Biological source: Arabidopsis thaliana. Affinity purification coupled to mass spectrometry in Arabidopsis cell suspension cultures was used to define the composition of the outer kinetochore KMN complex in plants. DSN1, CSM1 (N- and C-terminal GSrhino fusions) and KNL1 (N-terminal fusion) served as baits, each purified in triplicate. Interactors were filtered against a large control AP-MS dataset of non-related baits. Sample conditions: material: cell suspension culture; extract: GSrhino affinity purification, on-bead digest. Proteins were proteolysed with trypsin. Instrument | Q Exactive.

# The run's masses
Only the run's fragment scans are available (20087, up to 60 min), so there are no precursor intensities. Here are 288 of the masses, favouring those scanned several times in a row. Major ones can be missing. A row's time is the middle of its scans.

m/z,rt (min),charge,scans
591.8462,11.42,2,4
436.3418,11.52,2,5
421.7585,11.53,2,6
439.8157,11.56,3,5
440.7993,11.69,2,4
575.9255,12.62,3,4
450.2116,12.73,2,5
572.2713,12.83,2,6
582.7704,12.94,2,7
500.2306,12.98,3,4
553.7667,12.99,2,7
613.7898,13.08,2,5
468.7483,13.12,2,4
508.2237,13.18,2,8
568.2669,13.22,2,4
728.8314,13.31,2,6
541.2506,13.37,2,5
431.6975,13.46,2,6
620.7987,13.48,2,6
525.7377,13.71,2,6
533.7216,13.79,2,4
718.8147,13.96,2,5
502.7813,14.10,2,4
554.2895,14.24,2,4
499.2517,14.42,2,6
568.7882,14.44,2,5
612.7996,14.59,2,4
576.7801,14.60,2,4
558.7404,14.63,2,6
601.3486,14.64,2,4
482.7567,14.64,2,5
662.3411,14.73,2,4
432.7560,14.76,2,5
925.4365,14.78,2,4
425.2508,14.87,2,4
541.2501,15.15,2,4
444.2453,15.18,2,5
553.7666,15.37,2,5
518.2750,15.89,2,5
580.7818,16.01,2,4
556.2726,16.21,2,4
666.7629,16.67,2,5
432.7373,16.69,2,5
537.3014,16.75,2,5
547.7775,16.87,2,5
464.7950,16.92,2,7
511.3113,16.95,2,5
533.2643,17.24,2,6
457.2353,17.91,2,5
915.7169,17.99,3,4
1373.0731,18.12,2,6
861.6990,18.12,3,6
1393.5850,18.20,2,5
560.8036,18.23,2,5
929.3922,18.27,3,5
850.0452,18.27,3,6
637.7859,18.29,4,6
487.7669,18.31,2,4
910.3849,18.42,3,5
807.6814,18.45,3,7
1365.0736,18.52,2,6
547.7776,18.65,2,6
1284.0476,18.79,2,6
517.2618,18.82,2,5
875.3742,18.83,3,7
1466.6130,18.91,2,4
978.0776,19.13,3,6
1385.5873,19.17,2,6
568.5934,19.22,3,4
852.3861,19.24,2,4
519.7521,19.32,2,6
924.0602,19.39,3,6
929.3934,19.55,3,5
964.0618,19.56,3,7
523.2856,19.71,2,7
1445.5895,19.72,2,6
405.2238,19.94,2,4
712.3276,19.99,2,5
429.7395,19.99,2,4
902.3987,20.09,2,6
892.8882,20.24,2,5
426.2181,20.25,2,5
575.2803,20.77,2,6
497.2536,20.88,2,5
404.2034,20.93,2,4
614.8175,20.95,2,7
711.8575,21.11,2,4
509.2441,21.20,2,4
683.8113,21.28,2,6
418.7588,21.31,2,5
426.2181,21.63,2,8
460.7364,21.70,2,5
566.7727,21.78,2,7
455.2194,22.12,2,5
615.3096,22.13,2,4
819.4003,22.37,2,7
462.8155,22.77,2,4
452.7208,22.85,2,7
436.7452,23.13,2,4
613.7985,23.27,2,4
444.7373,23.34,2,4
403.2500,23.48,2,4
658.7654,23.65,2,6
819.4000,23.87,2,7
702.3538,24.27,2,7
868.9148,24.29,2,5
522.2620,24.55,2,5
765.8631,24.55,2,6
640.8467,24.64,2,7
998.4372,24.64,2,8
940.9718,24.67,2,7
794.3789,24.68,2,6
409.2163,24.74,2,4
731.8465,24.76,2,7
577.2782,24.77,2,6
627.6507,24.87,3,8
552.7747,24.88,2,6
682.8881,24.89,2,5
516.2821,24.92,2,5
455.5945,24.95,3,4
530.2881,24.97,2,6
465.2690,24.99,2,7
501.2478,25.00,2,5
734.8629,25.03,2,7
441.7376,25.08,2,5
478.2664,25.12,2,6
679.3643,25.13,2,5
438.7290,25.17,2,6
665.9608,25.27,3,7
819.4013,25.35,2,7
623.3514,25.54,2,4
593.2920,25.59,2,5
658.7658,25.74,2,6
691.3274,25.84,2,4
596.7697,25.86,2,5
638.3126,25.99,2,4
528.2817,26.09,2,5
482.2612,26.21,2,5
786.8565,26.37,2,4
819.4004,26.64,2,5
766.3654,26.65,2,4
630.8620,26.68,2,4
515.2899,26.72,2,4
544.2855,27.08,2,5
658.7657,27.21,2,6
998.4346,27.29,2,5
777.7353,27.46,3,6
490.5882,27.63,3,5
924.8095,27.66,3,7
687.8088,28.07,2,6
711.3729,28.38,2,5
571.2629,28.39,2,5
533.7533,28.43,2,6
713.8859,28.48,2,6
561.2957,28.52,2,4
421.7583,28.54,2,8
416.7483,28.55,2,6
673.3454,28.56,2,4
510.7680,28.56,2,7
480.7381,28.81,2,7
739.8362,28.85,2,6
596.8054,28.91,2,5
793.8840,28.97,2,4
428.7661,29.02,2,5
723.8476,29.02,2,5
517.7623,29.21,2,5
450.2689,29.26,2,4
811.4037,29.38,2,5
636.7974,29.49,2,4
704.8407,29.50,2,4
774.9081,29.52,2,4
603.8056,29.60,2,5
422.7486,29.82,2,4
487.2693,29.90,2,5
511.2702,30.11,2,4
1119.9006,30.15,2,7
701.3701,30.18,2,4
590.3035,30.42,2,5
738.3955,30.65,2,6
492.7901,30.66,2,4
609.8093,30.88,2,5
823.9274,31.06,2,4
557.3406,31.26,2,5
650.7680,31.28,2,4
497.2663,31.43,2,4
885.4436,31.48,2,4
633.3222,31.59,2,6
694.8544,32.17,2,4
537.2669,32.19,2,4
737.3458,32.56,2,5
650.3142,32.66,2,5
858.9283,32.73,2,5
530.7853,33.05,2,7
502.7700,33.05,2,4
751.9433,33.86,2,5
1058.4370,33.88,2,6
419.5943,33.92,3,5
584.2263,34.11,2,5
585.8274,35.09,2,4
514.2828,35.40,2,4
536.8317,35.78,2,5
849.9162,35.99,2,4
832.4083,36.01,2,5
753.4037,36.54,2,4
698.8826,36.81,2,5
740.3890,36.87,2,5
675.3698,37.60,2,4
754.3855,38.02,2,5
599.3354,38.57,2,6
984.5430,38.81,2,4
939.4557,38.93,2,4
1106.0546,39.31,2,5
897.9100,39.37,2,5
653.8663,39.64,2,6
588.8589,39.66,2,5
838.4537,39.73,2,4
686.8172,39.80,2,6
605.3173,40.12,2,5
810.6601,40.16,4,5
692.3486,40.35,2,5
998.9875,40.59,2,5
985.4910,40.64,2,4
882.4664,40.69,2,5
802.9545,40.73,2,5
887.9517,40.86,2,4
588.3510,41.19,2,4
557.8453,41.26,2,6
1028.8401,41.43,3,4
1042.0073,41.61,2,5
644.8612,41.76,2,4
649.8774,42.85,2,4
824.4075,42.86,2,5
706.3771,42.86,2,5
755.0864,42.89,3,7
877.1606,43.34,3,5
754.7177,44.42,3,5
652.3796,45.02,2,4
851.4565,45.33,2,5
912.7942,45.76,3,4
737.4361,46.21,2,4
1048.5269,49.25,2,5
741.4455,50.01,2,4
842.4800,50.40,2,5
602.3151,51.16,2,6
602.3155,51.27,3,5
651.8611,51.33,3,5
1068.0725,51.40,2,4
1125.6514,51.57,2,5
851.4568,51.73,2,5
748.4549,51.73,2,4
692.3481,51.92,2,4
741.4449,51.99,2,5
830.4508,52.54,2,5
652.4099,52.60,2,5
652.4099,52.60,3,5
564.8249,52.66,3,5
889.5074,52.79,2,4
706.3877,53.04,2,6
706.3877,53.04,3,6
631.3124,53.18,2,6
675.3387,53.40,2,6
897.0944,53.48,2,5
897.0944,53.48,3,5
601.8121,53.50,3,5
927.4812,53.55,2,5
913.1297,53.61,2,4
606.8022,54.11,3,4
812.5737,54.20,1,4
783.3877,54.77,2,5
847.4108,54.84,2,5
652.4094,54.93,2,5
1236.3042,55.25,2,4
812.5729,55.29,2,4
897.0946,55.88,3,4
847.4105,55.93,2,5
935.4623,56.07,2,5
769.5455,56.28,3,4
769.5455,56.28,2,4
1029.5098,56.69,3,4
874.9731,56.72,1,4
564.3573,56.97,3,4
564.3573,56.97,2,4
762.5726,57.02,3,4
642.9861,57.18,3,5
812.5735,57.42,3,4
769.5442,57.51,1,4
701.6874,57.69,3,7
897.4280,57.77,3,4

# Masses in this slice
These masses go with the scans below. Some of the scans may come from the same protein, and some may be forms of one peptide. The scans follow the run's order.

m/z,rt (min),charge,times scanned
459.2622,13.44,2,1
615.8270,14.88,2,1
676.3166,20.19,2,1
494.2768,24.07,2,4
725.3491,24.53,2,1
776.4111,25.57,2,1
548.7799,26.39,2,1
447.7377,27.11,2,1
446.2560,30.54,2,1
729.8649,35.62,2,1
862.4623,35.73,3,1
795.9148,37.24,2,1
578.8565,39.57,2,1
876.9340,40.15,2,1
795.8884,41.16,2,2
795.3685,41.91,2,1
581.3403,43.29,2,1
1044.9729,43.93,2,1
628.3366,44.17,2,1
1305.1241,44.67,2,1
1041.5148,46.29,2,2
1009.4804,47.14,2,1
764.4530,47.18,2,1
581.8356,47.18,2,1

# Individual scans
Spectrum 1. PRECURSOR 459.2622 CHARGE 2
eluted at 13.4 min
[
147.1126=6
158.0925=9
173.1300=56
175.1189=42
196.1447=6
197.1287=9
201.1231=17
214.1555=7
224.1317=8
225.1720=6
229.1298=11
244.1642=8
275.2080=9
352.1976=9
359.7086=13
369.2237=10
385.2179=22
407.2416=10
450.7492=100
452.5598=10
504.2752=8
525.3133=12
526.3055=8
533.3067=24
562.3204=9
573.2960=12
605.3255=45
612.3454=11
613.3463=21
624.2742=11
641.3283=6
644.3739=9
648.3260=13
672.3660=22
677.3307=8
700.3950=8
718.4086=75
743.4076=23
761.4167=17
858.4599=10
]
Peptide: RIDTSVAR [99%]
Source protein: Uncharacterized protein F14F8_60 (F14F8_60, Q9LFV8)
Ions assigned: 158.0925: y1-NH3 | 175.1189: y1 | 229.1298: y2-NH3 | 385.2179: b3 | 450.7492: precursor-NH3++ | 533.3067: y5 | 573.2960: b5 | 644.3739: a6 | 648.3260: y6 | 672.3660: b6 | 743.4076: b7 | 761.4167: y7
Likely co-fragmented peptide: HGSDLNHSGVPPR, charge 3, m/z 458.23; its peaks: 369.2237: y3 | 525.3133: y5 | 612.3454: y6 | 624.2742: b6

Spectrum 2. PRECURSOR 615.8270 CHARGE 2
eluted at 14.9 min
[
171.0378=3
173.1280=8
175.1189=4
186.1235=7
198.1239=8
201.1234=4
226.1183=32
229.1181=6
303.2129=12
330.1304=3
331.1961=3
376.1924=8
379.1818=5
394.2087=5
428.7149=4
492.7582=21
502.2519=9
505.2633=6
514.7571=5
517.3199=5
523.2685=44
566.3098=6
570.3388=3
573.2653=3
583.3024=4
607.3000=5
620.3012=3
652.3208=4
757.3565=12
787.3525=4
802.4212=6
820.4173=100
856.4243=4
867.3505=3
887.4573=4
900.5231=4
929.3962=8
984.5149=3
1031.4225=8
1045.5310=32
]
Peptide: GKPQPAFEQTK [90%]
Source protein: Importin subunit alpha-6 (IMPA6, Q9FWY7)
Ions assigned: 186.1235: b2 | 198.1239: internal-PQ-CO | 226.1183: internal-PQ | 394.2087: b4-NH3 | 505.2633: y4 | 514.7571: y9-NH3++ | 523.2685: y9++ | 573.2653: internal-PAFEQ | 820.4173: y7 | 1045.5310: y9
Likely co-fragmented peptide: VEFVHDSDKR, charge 2, m/z 616.31; its peaks: 175.1189: y1 | 229.1181: b2 | 303.2129: y2 | 620.3012: y5 | 757.3565: y6 | 856.4243: y7 | 929.3962: b8

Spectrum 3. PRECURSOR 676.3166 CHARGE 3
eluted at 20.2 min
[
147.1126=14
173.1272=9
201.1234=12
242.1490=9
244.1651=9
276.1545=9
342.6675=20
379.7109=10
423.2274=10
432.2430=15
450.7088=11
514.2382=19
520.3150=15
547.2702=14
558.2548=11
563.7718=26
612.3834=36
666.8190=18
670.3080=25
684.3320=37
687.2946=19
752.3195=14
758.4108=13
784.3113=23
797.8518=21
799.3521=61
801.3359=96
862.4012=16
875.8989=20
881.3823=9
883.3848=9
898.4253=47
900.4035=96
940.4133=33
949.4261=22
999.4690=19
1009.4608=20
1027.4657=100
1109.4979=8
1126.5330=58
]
Peptide: KAENDENVVEVDHDGVEK as its M+1 isotope [99%]
Source protein: Protein SLOW WALKER 2 (SWA2, F4IDC2)
Ions assigned: 147.1126: y1 | 276.1545: y2 | 342.6675: y6++ | 432.2430: y4 | 450.7088: b8++ | 514.2382: y9++ | 547.2702: y5 | 558.2548: b5 | 563.7718: y10++ | 670.3080: precursor-NH3+++ | 684.3320: y6 | 687.2946: b6 | 784.3113: b7-NH3 | 797.8518: b14++ | 799.3521: y7 | 801.3359: b7 | 875.8989: b16++ | 883.3848: b8-NH3 | 898.4253: y8 | 900.4035: b8 | 940.4133: b17++ | 949.4261: y17++ | 999.4690: b9 | 1009.4608: y9-H2O | 1027.4657: y9 | 1109.4979: y10-NH3 | 1126.5330: y10

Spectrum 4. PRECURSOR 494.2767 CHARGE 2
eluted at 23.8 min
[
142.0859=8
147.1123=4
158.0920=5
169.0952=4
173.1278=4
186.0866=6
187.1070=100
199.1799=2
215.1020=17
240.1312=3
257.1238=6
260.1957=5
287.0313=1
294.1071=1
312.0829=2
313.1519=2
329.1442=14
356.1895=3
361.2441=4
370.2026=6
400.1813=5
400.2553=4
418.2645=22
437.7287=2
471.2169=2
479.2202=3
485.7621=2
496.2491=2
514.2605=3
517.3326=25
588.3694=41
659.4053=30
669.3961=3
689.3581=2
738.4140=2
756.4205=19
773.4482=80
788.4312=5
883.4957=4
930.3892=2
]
Peptide: DVNAAVGTIK [99%]
Source protein: Tubulin alpha-2 chain (TUBA2, B9DGT7) (or a close relative)
Ions assigned: 147.1123: y1 | 158.0920: internal-NA-CO | 186.0866: internal-NA | 187.1070: a2 | 215.1020: b2 | 257.1238: internal-NAA | 260.1957: y2 | 329.1442: b3 | 356.1895: internal-VNAA | 361.2441: y3 | 400.1813: b4 | 400.2553: y4-H2O | 418.2645: y4 | 471.2169: b5 | 485.7621: precursor-NH3++ | 517.3326: y5 | 588.3694: y6 | 659.4053: y7 | 756.4205: y8-NH3 | 773.4482: y8

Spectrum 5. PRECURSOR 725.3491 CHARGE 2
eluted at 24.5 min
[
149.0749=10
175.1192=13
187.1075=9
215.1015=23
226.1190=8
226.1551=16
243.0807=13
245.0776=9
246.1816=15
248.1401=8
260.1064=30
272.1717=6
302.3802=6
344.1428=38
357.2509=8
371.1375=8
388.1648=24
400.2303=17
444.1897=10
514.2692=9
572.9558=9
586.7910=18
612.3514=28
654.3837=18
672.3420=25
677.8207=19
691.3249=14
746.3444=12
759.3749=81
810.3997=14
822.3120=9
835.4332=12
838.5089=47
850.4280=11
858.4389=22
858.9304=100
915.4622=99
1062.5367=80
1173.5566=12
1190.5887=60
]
Peptide: MQQFGVSGTNPQR [99%]
Source protein: Mediator of RNA polymerase II transcription subunit 8 (MED8, Q4V3C1)
Ions assigned: 175.1192: y1 | 187.1075: internal-VS | 226.1190: internal-PQ | 243.0807: b2-NH3 | 260.1064: b2 | 371.1375: b3-NH3 | 388.1648: b3 | 400.2303: y3 | 514.2692: y4 | 586.7910: y11-H2O++ | 672.3420: y6 | 691.3249: b6 | 759.3749: y7 | 858.4389: y8 | 915.4622: y9 | 1062.5367: y10 | 1173.5566: y11-NH3 | 1190.5887: y11

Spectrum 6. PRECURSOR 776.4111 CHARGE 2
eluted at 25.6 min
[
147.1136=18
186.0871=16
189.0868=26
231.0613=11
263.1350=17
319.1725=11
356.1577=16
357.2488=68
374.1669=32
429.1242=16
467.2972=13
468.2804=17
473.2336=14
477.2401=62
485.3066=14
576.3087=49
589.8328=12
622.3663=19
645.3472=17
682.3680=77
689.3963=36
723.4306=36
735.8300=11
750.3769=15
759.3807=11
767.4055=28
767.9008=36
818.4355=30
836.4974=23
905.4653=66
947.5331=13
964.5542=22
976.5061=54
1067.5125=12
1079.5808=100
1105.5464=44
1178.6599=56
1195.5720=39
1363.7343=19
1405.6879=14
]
Peptide: STGQVDQLTHQPIK [99%]
Source protein: DNA-directed RNA polymerase I subunit 2 (NRPA2, F4I366)
Ions assigned: 147.1136: y1 | 186.0871: internal-GQ | 189.0868: b2 | 356.1577: b4-H2O | 357.2488: y3 | 374.1669: b4 | 467.2972: y4-H2O | 468.2804: y4-NH3 | 473.2336: b5 | 485.3066: y4 | 589.8328: y10++ | 622.3663: y5 | 645.3472: y11-NH3++ | 682.3680: y12++ | 767.4055: precursor-H2O++ | 767.9008: precursor-NH3++ | 836.4974: y7 | 947.5331: y8-NH3 | 964.5542: y8 | 1067.5125: b10 | 1079.5808: y9 | 1178.6599: y10 | 1195.5720: b11 | 1363.7343: y12 | 1405.6879: b13

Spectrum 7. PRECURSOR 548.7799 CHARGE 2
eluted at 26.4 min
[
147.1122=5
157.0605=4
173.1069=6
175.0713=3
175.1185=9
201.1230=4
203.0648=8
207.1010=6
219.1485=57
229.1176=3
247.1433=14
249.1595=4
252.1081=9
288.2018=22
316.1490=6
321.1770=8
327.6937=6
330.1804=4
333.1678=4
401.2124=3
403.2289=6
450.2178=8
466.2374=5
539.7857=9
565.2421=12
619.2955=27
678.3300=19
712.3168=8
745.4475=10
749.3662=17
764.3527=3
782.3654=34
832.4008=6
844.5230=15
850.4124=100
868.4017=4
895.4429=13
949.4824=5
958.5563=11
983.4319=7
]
Peptide: FVTALDESSK [99%]
Source protein: Protein SLOW WALKER 2 (SWA2, F4IDC2)
Ions assigned: 147.1122: y1 | 157.0605: internal-SS-H2O | 175.0713: internal-SS | 201.1230: internal-VT | 219.1485: a2 | 229.1176: internal-LD | 247.1433: b2 | 321.1770: y3 | 330.1804: b3-H2O | 401.2124: b4-H2O | 450.2178: y4 | 466.2374: y9-H2O++ | 565.2421: y5 | 678.3300: y6 | 749.3662: y7 | 832.4008: y8-H2O | 850.4124: y8 | 949.4824: y9
Likely co-fragmented peptide: SDLYTDDIR, charge 2, m/z 549.26; its peaks: 175.1185: y1 | 203.0648: b2 | 288.2018: y2 | 316.1490: b3 | 403.2289: y3 | 782.3654: y6 | 895.4429: y7

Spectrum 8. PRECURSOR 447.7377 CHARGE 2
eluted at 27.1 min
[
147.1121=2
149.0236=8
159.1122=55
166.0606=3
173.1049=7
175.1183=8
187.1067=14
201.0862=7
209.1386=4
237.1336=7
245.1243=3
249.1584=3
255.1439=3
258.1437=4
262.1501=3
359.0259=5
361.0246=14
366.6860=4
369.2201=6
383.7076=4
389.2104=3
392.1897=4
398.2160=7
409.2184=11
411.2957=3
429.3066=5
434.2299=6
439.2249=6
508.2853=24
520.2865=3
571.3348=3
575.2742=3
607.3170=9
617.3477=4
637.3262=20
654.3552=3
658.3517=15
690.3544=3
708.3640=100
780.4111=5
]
Peptide: SVAEVFSR [99%]
Source protein: Tubulin alpha-2 chain (TUBA2, B9DGT7) (or a close relative)
Ions assigned: 159.1122: a2 | 175.1183: y1 | 187.1067: b2 | 201.0862: internal-AE | 245.1243: y2-NH3 | 258.1437: b3 | 262.1501: y2 | 392.1897: y3-NH3 | 409.2184: y3 | 439.2249: precursor-NH3++ | 508.2853: y4 | 637.3262: y5 | 690.3544: y6-H2O | 708.3640: y6

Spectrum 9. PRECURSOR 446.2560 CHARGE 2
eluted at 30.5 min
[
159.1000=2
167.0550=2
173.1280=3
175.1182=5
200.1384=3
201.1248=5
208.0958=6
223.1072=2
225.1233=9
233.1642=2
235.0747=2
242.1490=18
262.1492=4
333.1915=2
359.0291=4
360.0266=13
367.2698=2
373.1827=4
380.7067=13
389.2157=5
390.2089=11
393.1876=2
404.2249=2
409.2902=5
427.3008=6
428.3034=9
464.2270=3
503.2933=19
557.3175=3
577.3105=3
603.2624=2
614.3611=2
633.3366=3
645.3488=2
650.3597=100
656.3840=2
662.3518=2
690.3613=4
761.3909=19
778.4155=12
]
Peptide: LQFLQSR [99%]
Source protein: Mitochondrial transcription termination factor family protein (AXX17_At1g55220, A0A178WFG8)
Ions assigned: 175.1182: y1 | 225.1233: b2-NH3 | 242.1490: b2 | 262.1492: y2 | 373.1827: y3-NH3 | 380.7067: y6-H2O++ | 389.2157: b3 | 390.2089: y3 | 503.2933: y4 | 633.3366: y5-NH3 | 650.3597: y5 | 761.3909: y6-NH3 | 778.4155: y6

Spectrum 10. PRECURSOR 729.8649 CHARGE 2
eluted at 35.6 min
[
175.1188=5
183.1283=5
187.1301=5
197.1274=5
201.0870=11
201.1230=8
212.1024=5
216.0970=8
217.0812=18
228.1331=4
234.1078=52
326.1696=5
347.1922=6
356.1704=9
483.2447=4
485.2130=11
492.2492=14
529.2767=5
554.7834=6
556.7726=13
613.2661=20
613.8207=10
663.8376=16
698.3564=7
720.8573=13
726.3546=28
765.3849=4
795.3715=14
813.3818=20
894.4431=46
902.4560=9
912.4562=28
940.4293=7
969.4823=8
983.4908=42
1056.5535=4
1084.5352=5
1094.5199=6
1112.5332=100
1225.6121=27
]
Peptide: AFHEQLSVAEITN [99%]
Source protein: Tubulin alpha-2 chain (TUBA2, B9DGT7) (or a close relative)
Ions assigned: 201.0870: internal-AE | 201.1230: internal-LS | 216.0970: y2-H2O | 217.0812: y2-NH3 | 234.1078: y2 | 347.1922: y3 | 356.1704: b3 | 483.2447: b9-H2O++ | 485.2130: b4 | 492.2492: b9++ | 556.7726: b10++ | 613.2661: b5 | 663.8376: b12++ | 698.3564: a6 | 720.8573: precursor-H2O++ | 726.3546: b6 | 795.3715: b7-H2O | 813.3818: b7 | 894.4431: b8-H2O | 912.4562: b8 | 983.4908: b9 | 1084.5352: a10 | 1094.5199: b10-H2O | 1112.5332: b10 | 1225.6121: b11

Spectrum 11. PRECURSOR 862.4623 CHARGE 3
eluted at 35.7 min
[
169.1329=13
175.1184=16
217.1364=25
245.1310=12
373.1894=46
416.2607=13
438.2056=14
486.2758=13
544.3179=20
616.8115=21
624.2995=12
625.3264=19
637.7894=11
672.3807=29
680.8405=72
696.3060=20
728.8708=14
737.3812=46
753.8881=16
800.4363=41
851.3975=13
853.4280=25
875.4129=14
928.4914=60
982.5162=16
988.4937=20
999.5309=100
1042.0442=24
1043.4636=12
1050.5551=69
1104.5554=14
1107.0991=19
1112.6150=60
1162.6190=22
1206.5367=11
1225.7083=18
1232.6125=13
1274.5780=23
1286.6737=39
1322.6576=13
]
Peptide: LMQLPQHQQQQLLAQQQQQLR [99%]
Source protein: Mediator of RNA polymerase II transcription subunit 8 (MED8, Q4V3C1)
Ions assigned: 175.1184: y1 | 217.1364: a2 | 245.1310: b2 | 373.1894: b3 | 416.2607: y3 | 486.2758: b4 | 544.3179: y4 | 616.8115: b10++ | 672.3807: y5 | 680.8405: b11++ | 728.8708: b12-NH3++ | 737.3812: b12++ | 800.4363: y6 | 928.4914: y7 | 999.5309: y8 | 1042.0442: y17-NH3++ | 1050.5551: y17++ | 1104.5554: b9 | 1107.0991: y18++ | 1112.6150: y9 | 1162.6190: y19-NH3++ | 1225.7083: y10 | 1232.6125: b10

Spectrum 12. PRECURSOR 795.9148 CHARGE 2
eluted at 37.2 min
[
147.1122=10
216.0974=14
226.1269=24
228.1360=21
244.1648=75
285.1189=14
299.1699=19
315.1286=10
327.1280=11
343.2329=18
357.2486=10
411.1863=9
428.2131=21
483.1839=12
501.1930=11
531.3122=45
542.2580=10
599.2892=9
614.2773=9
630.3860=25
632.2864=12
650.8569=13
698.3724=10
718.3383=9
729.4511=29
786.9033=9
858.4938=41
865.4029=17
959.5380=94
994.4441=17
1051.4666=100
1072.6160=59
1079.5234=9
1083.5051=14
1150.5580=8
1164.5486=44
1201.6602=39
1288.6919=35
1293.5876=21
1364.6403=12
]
Peptide: GASSSELTEVVSTVPK [99%]
Source protein: a variant or close relative of Mitochondrial transcription termination factor family protein (AXX17_At1g55220, A0A178WFG8)
Ions assigned: 147.1122: y1 | 216.0974: b3 | 244.1648: y2 | 285.1189: b4-H2O | 343.2329: y3 | 501.1930: b6-H2O | 531.3122: y5 | 614.2773: b7-H2O | 630.3860: y6 | 632.2864: b7 | 729.4511: y7 | 786.9033: precursor-H2O++ | 858.4938: y8 | 959.5380: y9 | 1072.6160: y10 | 1201.6602: y11 | 1288.6919: y12

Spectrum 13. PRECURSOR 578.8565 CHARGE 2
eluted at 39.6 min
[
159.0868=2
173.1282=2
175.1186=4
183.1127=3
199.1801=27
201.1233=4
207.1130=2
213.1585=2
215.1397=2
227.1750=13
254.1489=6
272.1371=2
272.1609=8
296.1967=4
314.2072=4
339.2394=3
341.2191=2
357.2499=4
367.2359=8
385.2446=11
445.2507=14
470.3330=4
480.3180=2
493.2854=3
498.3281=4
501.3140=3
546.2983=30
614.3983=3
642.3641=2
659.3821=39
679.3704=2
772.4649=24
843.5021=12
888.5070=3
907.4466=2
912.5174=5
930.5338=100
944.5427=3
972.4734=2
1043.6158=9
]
Peptide: ILSALLTGVNR [99%]
Source protein: Protein SLOW WALKER 2 (SWA2, F4IDC2)
Ions assigned: 173.1282: internal-LS-CO | 175.1186: y1 | 183.1127: internal-LS-H2O | 199.1801: a2 | 201.1233: internal-LS | 215.1397: internal-LT | 227.1750: b2 | 254.1489: internal-LSA-H2O | 272.1371: y2-NH3 | 272.1609: internal-LSA | 296.1967: b3-H2O | 314.2072: b3 | 357.2499: a4 | 367.2359: b4-H2O | 385.2446: b4 | 445.2507: y4 | 470.3330: a5 | 480.3180: b5-H2O | 498.3281: b5 | 546.2983: y5 | 659.3821: y6 | 772.4649: y7 | 843.5021: y8 | 912.5174: y9-H2O | 930.5338: y9 | 1043.6158: y10

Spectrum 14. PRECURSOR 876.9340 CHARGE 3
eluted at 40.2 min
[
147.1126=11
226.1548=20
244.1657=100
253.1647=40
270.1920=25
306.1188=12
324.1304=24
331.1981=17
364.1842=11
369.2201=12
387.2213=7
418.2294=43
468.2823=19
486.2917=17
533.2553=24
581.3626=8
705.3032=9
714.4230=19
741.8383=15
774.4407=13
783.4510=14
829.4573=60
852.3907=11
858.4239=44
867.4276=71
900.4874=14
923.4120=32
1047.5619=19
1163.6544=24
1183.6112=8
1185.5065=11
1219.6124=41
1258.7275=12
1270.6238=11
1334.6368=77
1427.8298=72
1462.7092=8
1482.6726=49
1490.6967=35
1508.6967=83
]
Peptide: none found

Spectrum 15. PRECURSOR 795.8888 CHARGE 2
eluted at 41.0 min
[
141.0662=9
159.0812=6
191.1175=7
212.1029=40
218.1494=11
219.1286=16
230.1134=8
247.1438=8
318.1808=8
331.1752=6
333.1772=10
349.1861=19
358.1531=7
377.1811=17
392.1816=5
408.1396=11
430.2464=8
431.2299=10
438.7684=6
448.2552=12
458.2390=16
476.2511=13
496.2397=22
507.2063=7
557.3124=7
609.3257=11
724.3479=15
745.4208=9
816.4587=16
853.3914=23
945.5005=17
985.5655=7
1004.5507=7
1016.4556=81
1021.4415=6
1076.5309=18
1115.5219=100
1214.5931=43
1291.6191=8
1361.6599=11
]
Peptide: GTAFVVYEDIYDAK [99%]
Source protein: Splicing factor 3B subunit 6-like protein (At5g12190, Q9FMP4)
Ions assigned: 141.0662: b2-H2O | 212.1029: b3-H2O | 218.1494: y2 | 230.1134: b3 | 247.1438: internal-FV | 318.1808: internal-AFV | 333.1772: y3 | 349.1861: a4 | 377.1811: b4 | 392.1816: internal-VYE | 408.1396: internal-YED | 448.2552: a5 | 458.2390: b5-H2O | 476.2511: b5 | 496.2397: y4 | 507.2063: internal-VYED | 557.3124: b6-H2O | 609.3257: y5 | 724.3479: y6 | 853.3914: y7 | 1016.4556: y8 | 1115.5219: y9 | 1214.5931: y10 | 1361.6599: y11

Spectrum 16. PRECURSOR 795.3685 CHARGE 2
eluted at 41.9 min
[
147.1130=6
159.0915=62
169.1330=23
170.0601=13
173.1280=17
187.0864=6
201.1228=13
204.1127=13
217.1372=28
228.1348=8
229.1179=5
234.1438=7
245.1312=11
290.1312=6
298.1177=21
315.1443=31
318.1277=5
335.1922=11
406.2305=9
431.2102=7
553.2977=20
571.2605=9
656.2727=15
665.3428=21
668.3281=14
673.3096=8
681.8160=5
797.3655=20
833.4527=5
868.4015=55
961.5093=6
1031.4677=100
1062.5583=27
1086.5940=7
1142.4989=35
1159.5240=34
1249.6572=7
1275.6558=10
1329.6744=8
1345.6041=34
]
Peptide: LMWQYAEDFATSK [99%]
Source protein: Protein SLOW WALKER 2 (SWA2, F4IDC2)
Ions assigned: 147.1130: y1 | 159.0915: immonium W | 217.1372: a2 | 234.1438: y2 | 245.1312: b2 | 290.1312: internal-MW-CO | 315.1443: internal-WQ | 318.1277: internal-MW | 335.1922: y3 | 406.2305: y4 | 431.2102: b3 | 553.2977: y5 | 571.2605: y10-H2O++ | 668.3281: y6 | 673.3096: y11++ | 797.3655: y7 | 868.4015: y8 | 1031.4677: y9 | 1142.4989: y10-NH3 | 1159.5240: y10 | 1345.6041: y11

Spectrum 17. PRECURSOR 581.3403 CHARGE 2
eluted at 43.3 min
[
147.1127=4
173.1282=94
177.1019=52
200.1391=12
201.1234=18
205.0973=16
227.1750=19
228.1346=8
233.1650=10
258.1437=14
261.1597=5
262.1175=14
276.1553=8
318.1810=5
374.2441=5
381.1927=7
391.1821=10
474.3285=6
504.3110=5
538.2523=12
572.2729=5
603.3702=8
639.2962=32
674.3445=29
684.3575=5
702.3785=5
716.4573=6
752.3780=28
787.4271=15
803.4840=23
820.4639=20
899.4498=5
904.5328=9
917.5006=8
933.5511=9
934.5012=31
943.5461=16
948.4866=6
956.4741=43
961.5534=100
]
Peptide: SIGTSIETLLK [99%]
Source protein: DNA-directed RNA polymerase I subunit 2 (NRPA2, F4I366)
Ions assigned: 147.1127: y1 | 173.1282: a2 | 201.1234: b2 | 227.1750: internal-LL | 258.1437: b3 | 474.3285: y4 | 603.3702: y5 | 716.4573: y6 | 803.4840: y7 | 904.5328: y8 | 943.5461: y9-H2O | 961.5534: y9
Likely co-fragmented peptide: GFGFITFDEK, charge 2, m/z 580.78; its peaks: 205.0973: b2 | 262.1175: b3 | 276.1553: y2 | 391.1821: y3 | 538.2523: y4 | 639.2962: y5 | 752.3780: y6 | 899.4498: y7 | 956.4741: y8

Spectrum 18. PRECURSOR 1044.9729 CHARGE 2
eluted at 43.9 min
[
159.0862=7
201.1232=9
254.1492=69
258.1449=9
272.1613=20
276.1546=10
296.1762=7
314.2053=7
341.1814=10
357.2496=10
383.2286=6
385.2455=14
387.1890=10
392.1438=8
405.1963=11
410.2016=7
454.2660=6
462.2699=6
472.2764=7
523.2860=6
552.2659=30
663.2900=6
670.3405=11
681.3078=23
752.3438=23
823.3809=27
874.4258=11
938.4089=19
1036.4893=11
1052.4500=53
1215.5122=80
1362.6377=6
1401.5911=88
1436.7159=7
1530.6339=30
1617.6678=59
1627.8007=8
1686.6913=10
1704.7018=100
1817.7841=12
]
Peptide: ASLLSSEWYNDAAEFEEK [99%]
Source protein: Protein SLOW WALKER 2 (SWA2, F4IDC2)
Ions assigned: 201.1232: internal-SL | 254.1492: b3-H2O | 258.1449: y2-H2O | 272.1613: b3 | 276.1546: y2 | 314.2053: internal-SLL | 357.2496: a4 | 385.2455: b4 | 387.1890: y3-H2O | 405.1963: y3 | 454.2660: b5-H2O | 472.2764: b5 | 552.2659: y4 | 670.3405: b7-H2O | 681.3078: y5 | 752.3438: y6 | 823.3809: y7 | 874.4258: b8 | 938.4089: y8 | 1052.4500: y9 | 1215.5122: y10 | 1401.5911: y11 | 1530.6339: y12 | 1617.6678: y13 | 1686.6913: y14-H2O | 1704.7018: y14 | 1817.7841: y15

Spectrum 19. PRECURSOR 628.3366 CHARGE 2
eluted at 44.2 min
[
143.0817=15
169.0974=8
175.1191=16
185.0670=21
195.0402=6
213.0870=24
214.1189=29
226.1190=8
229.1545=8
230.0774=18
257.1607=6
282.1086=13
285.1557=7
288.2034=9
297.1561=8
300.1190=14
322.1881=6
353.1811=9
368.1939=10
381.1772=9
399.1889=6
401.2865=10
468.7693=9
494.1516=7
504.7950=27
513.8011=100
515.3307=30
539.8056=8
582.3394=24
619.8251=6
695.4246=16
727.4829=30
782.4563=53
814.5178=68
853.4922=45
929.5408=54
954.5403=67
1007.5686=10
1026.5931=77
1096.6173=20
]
Peptide: DNPDSVLNLLR [99%]
Source protein: Mitochondrial transcription termination factor family protein (AXX17_At1g55220, A0A178WFG8)
Ions assigned: 175.1191: y1 | 213.0870: internal-PD | 230.0774: b2 | 282.1086: internal-PDS-H2O | 288.2034: y2 | 300.1190: internal-PDS | 399.1889: internal-PDSV | 401.2865: y3 | 504.7950: y9-H2O++ | 513.8011: y9++ | 515.3307: y4 | 619.8251: precursor-NH3++ | 727.4829: y6 | 814.5178: y7 | 929.5408: y8 | 1026.5931: y9

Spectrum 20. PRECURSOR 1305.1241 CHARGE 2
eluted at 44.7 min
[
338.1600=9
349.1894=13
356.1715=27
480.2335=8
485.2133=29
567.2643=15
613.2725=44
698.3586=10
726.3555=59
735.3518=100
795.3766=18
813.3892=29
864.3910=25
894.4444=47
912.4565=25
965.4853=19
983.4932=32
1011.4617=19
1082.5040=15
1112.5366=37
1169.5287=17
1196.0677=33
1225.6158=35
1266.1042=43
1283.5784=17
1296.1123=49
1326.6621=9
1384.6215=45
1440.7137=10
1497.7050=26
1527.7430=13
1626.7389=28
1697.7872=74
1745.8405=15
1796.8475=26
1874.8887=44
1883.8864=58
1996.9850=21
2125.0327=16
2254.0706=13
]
Compared with scan 10, this peptide measures about 1150.52 Da heavier. Recurring here: scan 10's b4, b5, b6, b7, b8, b9, b10 and b11. Moved by the same mass: that scan's y2 to 1384.6215 (y13 here), y3 to 1497.7050 (y14 here).
Peptide: AFHEQLSVAEITNSAFEPASMMAK [99%]
Source protein: Tubulin alpha-2 chain (TUBA2, B9DGT7) (or a close relative)
Ions assigned: 338.1600: b3-H2O | 349.1894: y3 | 356.1715: b3 | 480.2335: y4 | 485.2133: b4 | 567.2643: y5 | 613.2725: b5 | 698.3586: a6 | 726.3555: b6 | 735.3518: y7 | 795.3766: b7-H2O | 813.3892: b7 | 864.3910: y8 | 894.4444: b8-H2O | 912.4565: b8 | 965.4853: b9-H2O | 983.4932: b9 | 1011.4617: y9 | 1082.5040: y10 | 1112.5366: b10 | 1169.5287: y11 | 1196.0677: y22++ | 1225.6158: b11 | 1283.5784: y12 | 1296.1123: precursor-H2O++ | 1326.6621: b12 | 1384.6215: y13 | 1440.7137: b13 | 1497.7050: y14 | 1527.7430: b14 | 1626.7389: y15 | 1697.7872: y16 | 1745.8405: b16 | 1796.8475: y17 | 1874.8887: b17 | 1883.8864: y18 | 1996.9850: y19 | 2125.0327: y20 | 2254.0706: y21

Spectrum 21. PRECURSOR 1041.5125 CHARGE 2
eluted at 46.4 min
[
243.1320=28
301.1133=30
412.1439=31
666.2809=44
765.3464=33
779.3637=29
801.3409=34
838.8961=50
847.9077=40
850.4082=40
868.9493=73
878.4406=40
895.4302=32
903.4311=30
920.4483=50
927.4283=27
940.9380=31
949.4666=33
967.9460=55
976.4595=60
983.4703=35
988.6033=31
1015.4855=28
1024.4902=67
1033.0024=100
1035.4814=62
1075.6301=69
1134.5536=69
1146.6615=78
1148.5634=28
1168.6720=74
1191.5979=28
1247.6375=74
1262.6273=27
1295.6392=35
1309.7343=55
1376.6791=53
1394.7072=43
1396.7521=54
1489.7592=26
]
Peptide: TEDPENSYASFQGLLALAR [90%]
Source protein: CAX-interacting protein 4 (CXIP4, Q84Y18)
Ions assigned: 868.9493: y16++ | 988.6033: y9 | 1033.0024: precursor-NH3++ | 1075.6301: y10 | 1146.6615: y11 | 1309.7343: y12 | 1396.7521: y13

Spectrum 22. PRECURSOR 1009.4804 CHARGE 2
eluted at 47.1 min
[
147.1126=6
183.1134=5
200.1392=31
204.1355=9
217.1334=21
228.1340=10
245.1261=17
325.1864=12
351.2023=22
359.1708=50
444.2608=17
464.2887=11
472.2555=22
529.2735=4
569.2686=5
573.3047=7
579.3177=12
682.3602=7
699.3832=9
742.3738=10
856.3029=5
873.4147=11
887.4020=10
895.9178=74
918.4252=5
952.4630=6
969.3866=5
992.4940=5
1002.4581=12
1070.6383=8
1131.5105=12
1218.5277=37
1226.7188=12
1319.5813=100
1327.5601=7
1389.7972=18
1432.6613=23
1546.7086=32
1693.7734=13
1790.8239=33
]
Peptide: NLPFNITSEEMYDIFGK [99%]
Source protein: Splicing factor 3B subunit 6-like protein (At5g12190, Q9FMP4)
Ions assigned: 147.1126: y1 | 200.1392: a2 | 204.1355: y2 | 217.1334: internal-PF-CO | 228.1340: b2 | 245.1261: internal-PF | 325.1864: b3 | 351.2023: y3 | 359.1708: internal-PFN | 444.2608: a4 | 464.2887: y4 | 472.2555: b4 | 569.2686: b5-NH3 | 573.3047: internal-PFNIT | 579.3177: y5 | 682.3602: b6-NH3 | 699.3832: b6 | 742.3738: y6 | 873.4147: y7 | 887.4020: y15-NH3++ | 895.9178: y15++ | 952.4630: y16++ | 1002.4581: y8 | 1131.5105: y9 | 1218.5277: y10 | 1319.5813: y11 | 1432.6613: y12 | 1546.7086: y13 | 1693.7734: y14 | 1790.8239: y15

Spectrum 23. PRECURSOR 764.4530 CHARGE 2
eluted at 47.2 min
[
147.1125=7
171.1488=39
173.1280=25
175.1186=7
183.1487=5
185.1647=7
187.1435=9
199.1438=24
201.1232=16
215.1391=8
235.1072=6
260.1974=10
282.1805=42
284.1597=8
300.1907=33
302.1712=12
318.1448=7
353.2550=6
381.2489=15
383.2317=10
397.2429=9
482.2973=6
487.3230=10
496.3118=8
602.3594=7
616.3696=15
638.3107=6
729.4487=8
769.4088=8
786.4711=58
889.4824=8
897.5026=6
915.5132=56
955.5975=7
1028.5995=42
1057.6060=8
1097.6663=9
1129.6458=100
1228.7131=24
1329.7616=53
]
Peptide: VVTVTLEGLENILK [99%]
Source protein: Importin subunit alpha-6 (IMPA6, Q9FWY7)
Ions assigned: 147.1125: y1 | 171.1488: a2 | 173.1280: internal-VT-CO | 187.1435: internal-TL-CO | 199.1438: b2 | 201.1232: internal-VT | 215.1391: internal-TL | 260.1974: y2 | 282.1805: b3-H2O | 284.1597: internal-TVT-H2O | 300.1907: b3 | 302.1712: internal-TVT | 381.2489: b4-H2O | 482.2973: b5-H2O | 487.3230: y4 | 616.3696: y5 | 729.4487: y6 | 786.4711: y7 | 897.5026: y8-H2O | 915.5132: y8 | 1028.5995: y9 | 1129.6458: y10 | 1228.7131: y11 | 1329.7616: y12

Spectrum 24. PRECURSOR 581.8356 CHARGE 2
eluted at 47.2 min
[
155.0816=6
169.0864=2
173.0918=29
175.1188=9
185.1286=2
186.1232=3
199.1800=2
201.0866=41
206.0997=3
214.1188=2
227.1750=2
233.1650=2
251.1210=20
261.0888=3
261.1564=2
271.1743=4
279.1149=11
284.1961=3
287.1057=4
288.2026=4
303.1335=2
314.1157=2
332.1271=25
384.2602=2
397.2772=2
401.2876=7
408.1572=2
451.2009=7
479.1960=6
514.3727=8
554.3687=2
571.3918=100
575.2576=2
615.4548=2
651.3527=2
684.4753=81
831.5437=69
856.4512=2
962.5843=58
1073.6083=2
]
Peptide: AEMFIGLLLR [99%]
Source protein: Protein SLOW WALKER 2 (SWA2, F4IDC2)
Ions assigned: 173.0918: a2 | 175.1188: y1 | 199.1800: internal-LL-CO | 201.0866: b2 | 227.1750: internal-LL | 251.1210: internal-MF-CO | 261.0888: internal-EM | 271.1743: y2-NH3 | 279.1149: internal-MF | 284.1961: internal-IGL | 288.2026: y2 | 314.1157: b3-H2O | 332.1271: b3 | 384.2602: y3-NH3 | 397.2772: internal-IGLL | 401.2876: y3 | 408.1572: internal-EMF | 451.2009: a4 | 479.1960: b4 | 514.3727: y4 | 554.3687: y5-NH3 | 571.3918: y5 | 684.4753: y6 | 831.5437: y7 | 962.5843: y8 | 1073.6083: y9-H2O

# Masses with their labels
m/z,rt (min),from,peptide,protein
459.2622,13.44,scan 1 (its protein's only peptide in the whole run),RIDTSVAR,Uncharacterized protein F14F8_60 (Q9LFV8) (rests on one peptide)
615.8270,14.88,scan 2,GKPQPAFEQTK,IMPA6
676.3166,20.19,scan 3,KAENDENVVEVDHDGVEK as its M+1 isotope,SWA2
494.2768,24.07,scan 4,DVNAAVGTIK,TUBA2 (or a close relative)
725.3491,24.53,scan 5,MQQFGVSGTNPQR,MED8
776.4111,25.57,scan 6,STGQVDQLTHQPIK,NRPA2
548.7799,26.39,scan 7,FVTALDESSK,SWA2
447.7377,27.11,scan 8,SVAEVFSR,TUBA2 (or a close relative)
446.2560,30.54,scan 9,LQFLQSR,Mitochondrial transcription termination factor family protein (A0A178WFG8)
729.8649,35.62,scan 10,AFHEQLSVAEITN,TUBA2 (or a close relative)
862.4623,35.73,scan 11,LMQLPQHQQQQLLAQQQQQLR,MED8
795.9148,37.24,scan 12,GASSSELTEVVSTVPK,a variant or close relative of Mitochondrial transcription termination factor family protein (A0A178WFG8)
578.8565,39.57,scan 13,ILSALLTGVNR,SWA2
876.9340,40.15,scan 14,unassigned,-
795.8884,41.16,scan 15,GTAFVVYEDIYDAK,At5g12190
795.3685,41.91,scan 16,LMWQYAEDFATSK,SWA2
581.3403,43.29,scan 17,SIGTSIETLLK,NRPA2
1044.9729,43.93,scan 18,ASLLSSEWYNDAAEFEEK,SWA2
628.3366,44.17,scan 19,DNPDSVLNLLR,Mitochondrial transcription termination factor family protein (A0A178WFG8)
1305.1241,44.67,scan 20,AFHEQLSVAEITNSAFEPASMMAK,TUBA2 (or a close relative)
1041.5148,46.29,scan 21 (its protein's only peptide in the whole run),TEDPENSYASFQGLLALAR,CXIP4 (rests on one peptide)
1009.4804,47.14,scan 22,NLPFNITSEEMYDIFGK,At5g12190
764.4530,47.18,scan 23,VVTVTLEGLENILK,IMPA6
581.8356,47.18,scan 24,AEMFIGLLLR,SWA2

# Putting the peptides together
- Scans 2 and 23: 2 peptides of Importin subunit alpha-6 (IMPA6, Q9FWY7). These scans cover residues 235-245 and 432-445 of its 538 residues.
- Scans 3, 7, 13, 16, 18 and 24: 6 peptides of Protein SLOW WALKER 2 (SWA2, F4IDC2). These scans cover residues 137-154, 183-195, 308-317, 478-488, 561-570 and 650-667 of its 1043 residues.
- Scans 4, 8, 10 and 20: 4 peptides of Tubulin alpha-2 chain (TUBA2, B9DGT7). These scans cover residues 281-304, 327-336 and 383-390 of its 450 residues. Each could also come from a close relative.
- Scans 5 and 11: 2 peptides of Mediator of RNA polymerase II transcription subunit 8 (MED8, Q4V3C1). These scans cover residues 312-332 and 445-457 of its 524 residues.
- Scans 6 and 17: 2 peptides of DNA-directed RNA polymerase I subunit 2 (NRPA2, F4I366). These scans cover residues 427-437 and 1041-1054 of its 1178 residues.
- Scans 9, 12 and 19: 3 peptides of Mitochondrial transcription termination factor family protein (AXX17_At1g55220, A0A178WFG8) or of its close relatives.
- Scans 15 and 22: 2 peptides of Splicing factor 3B subunit 6-like protein (At5g12190, Q9FMP4). These scans cover residues 25-41 and 58-71 of its 124 residues.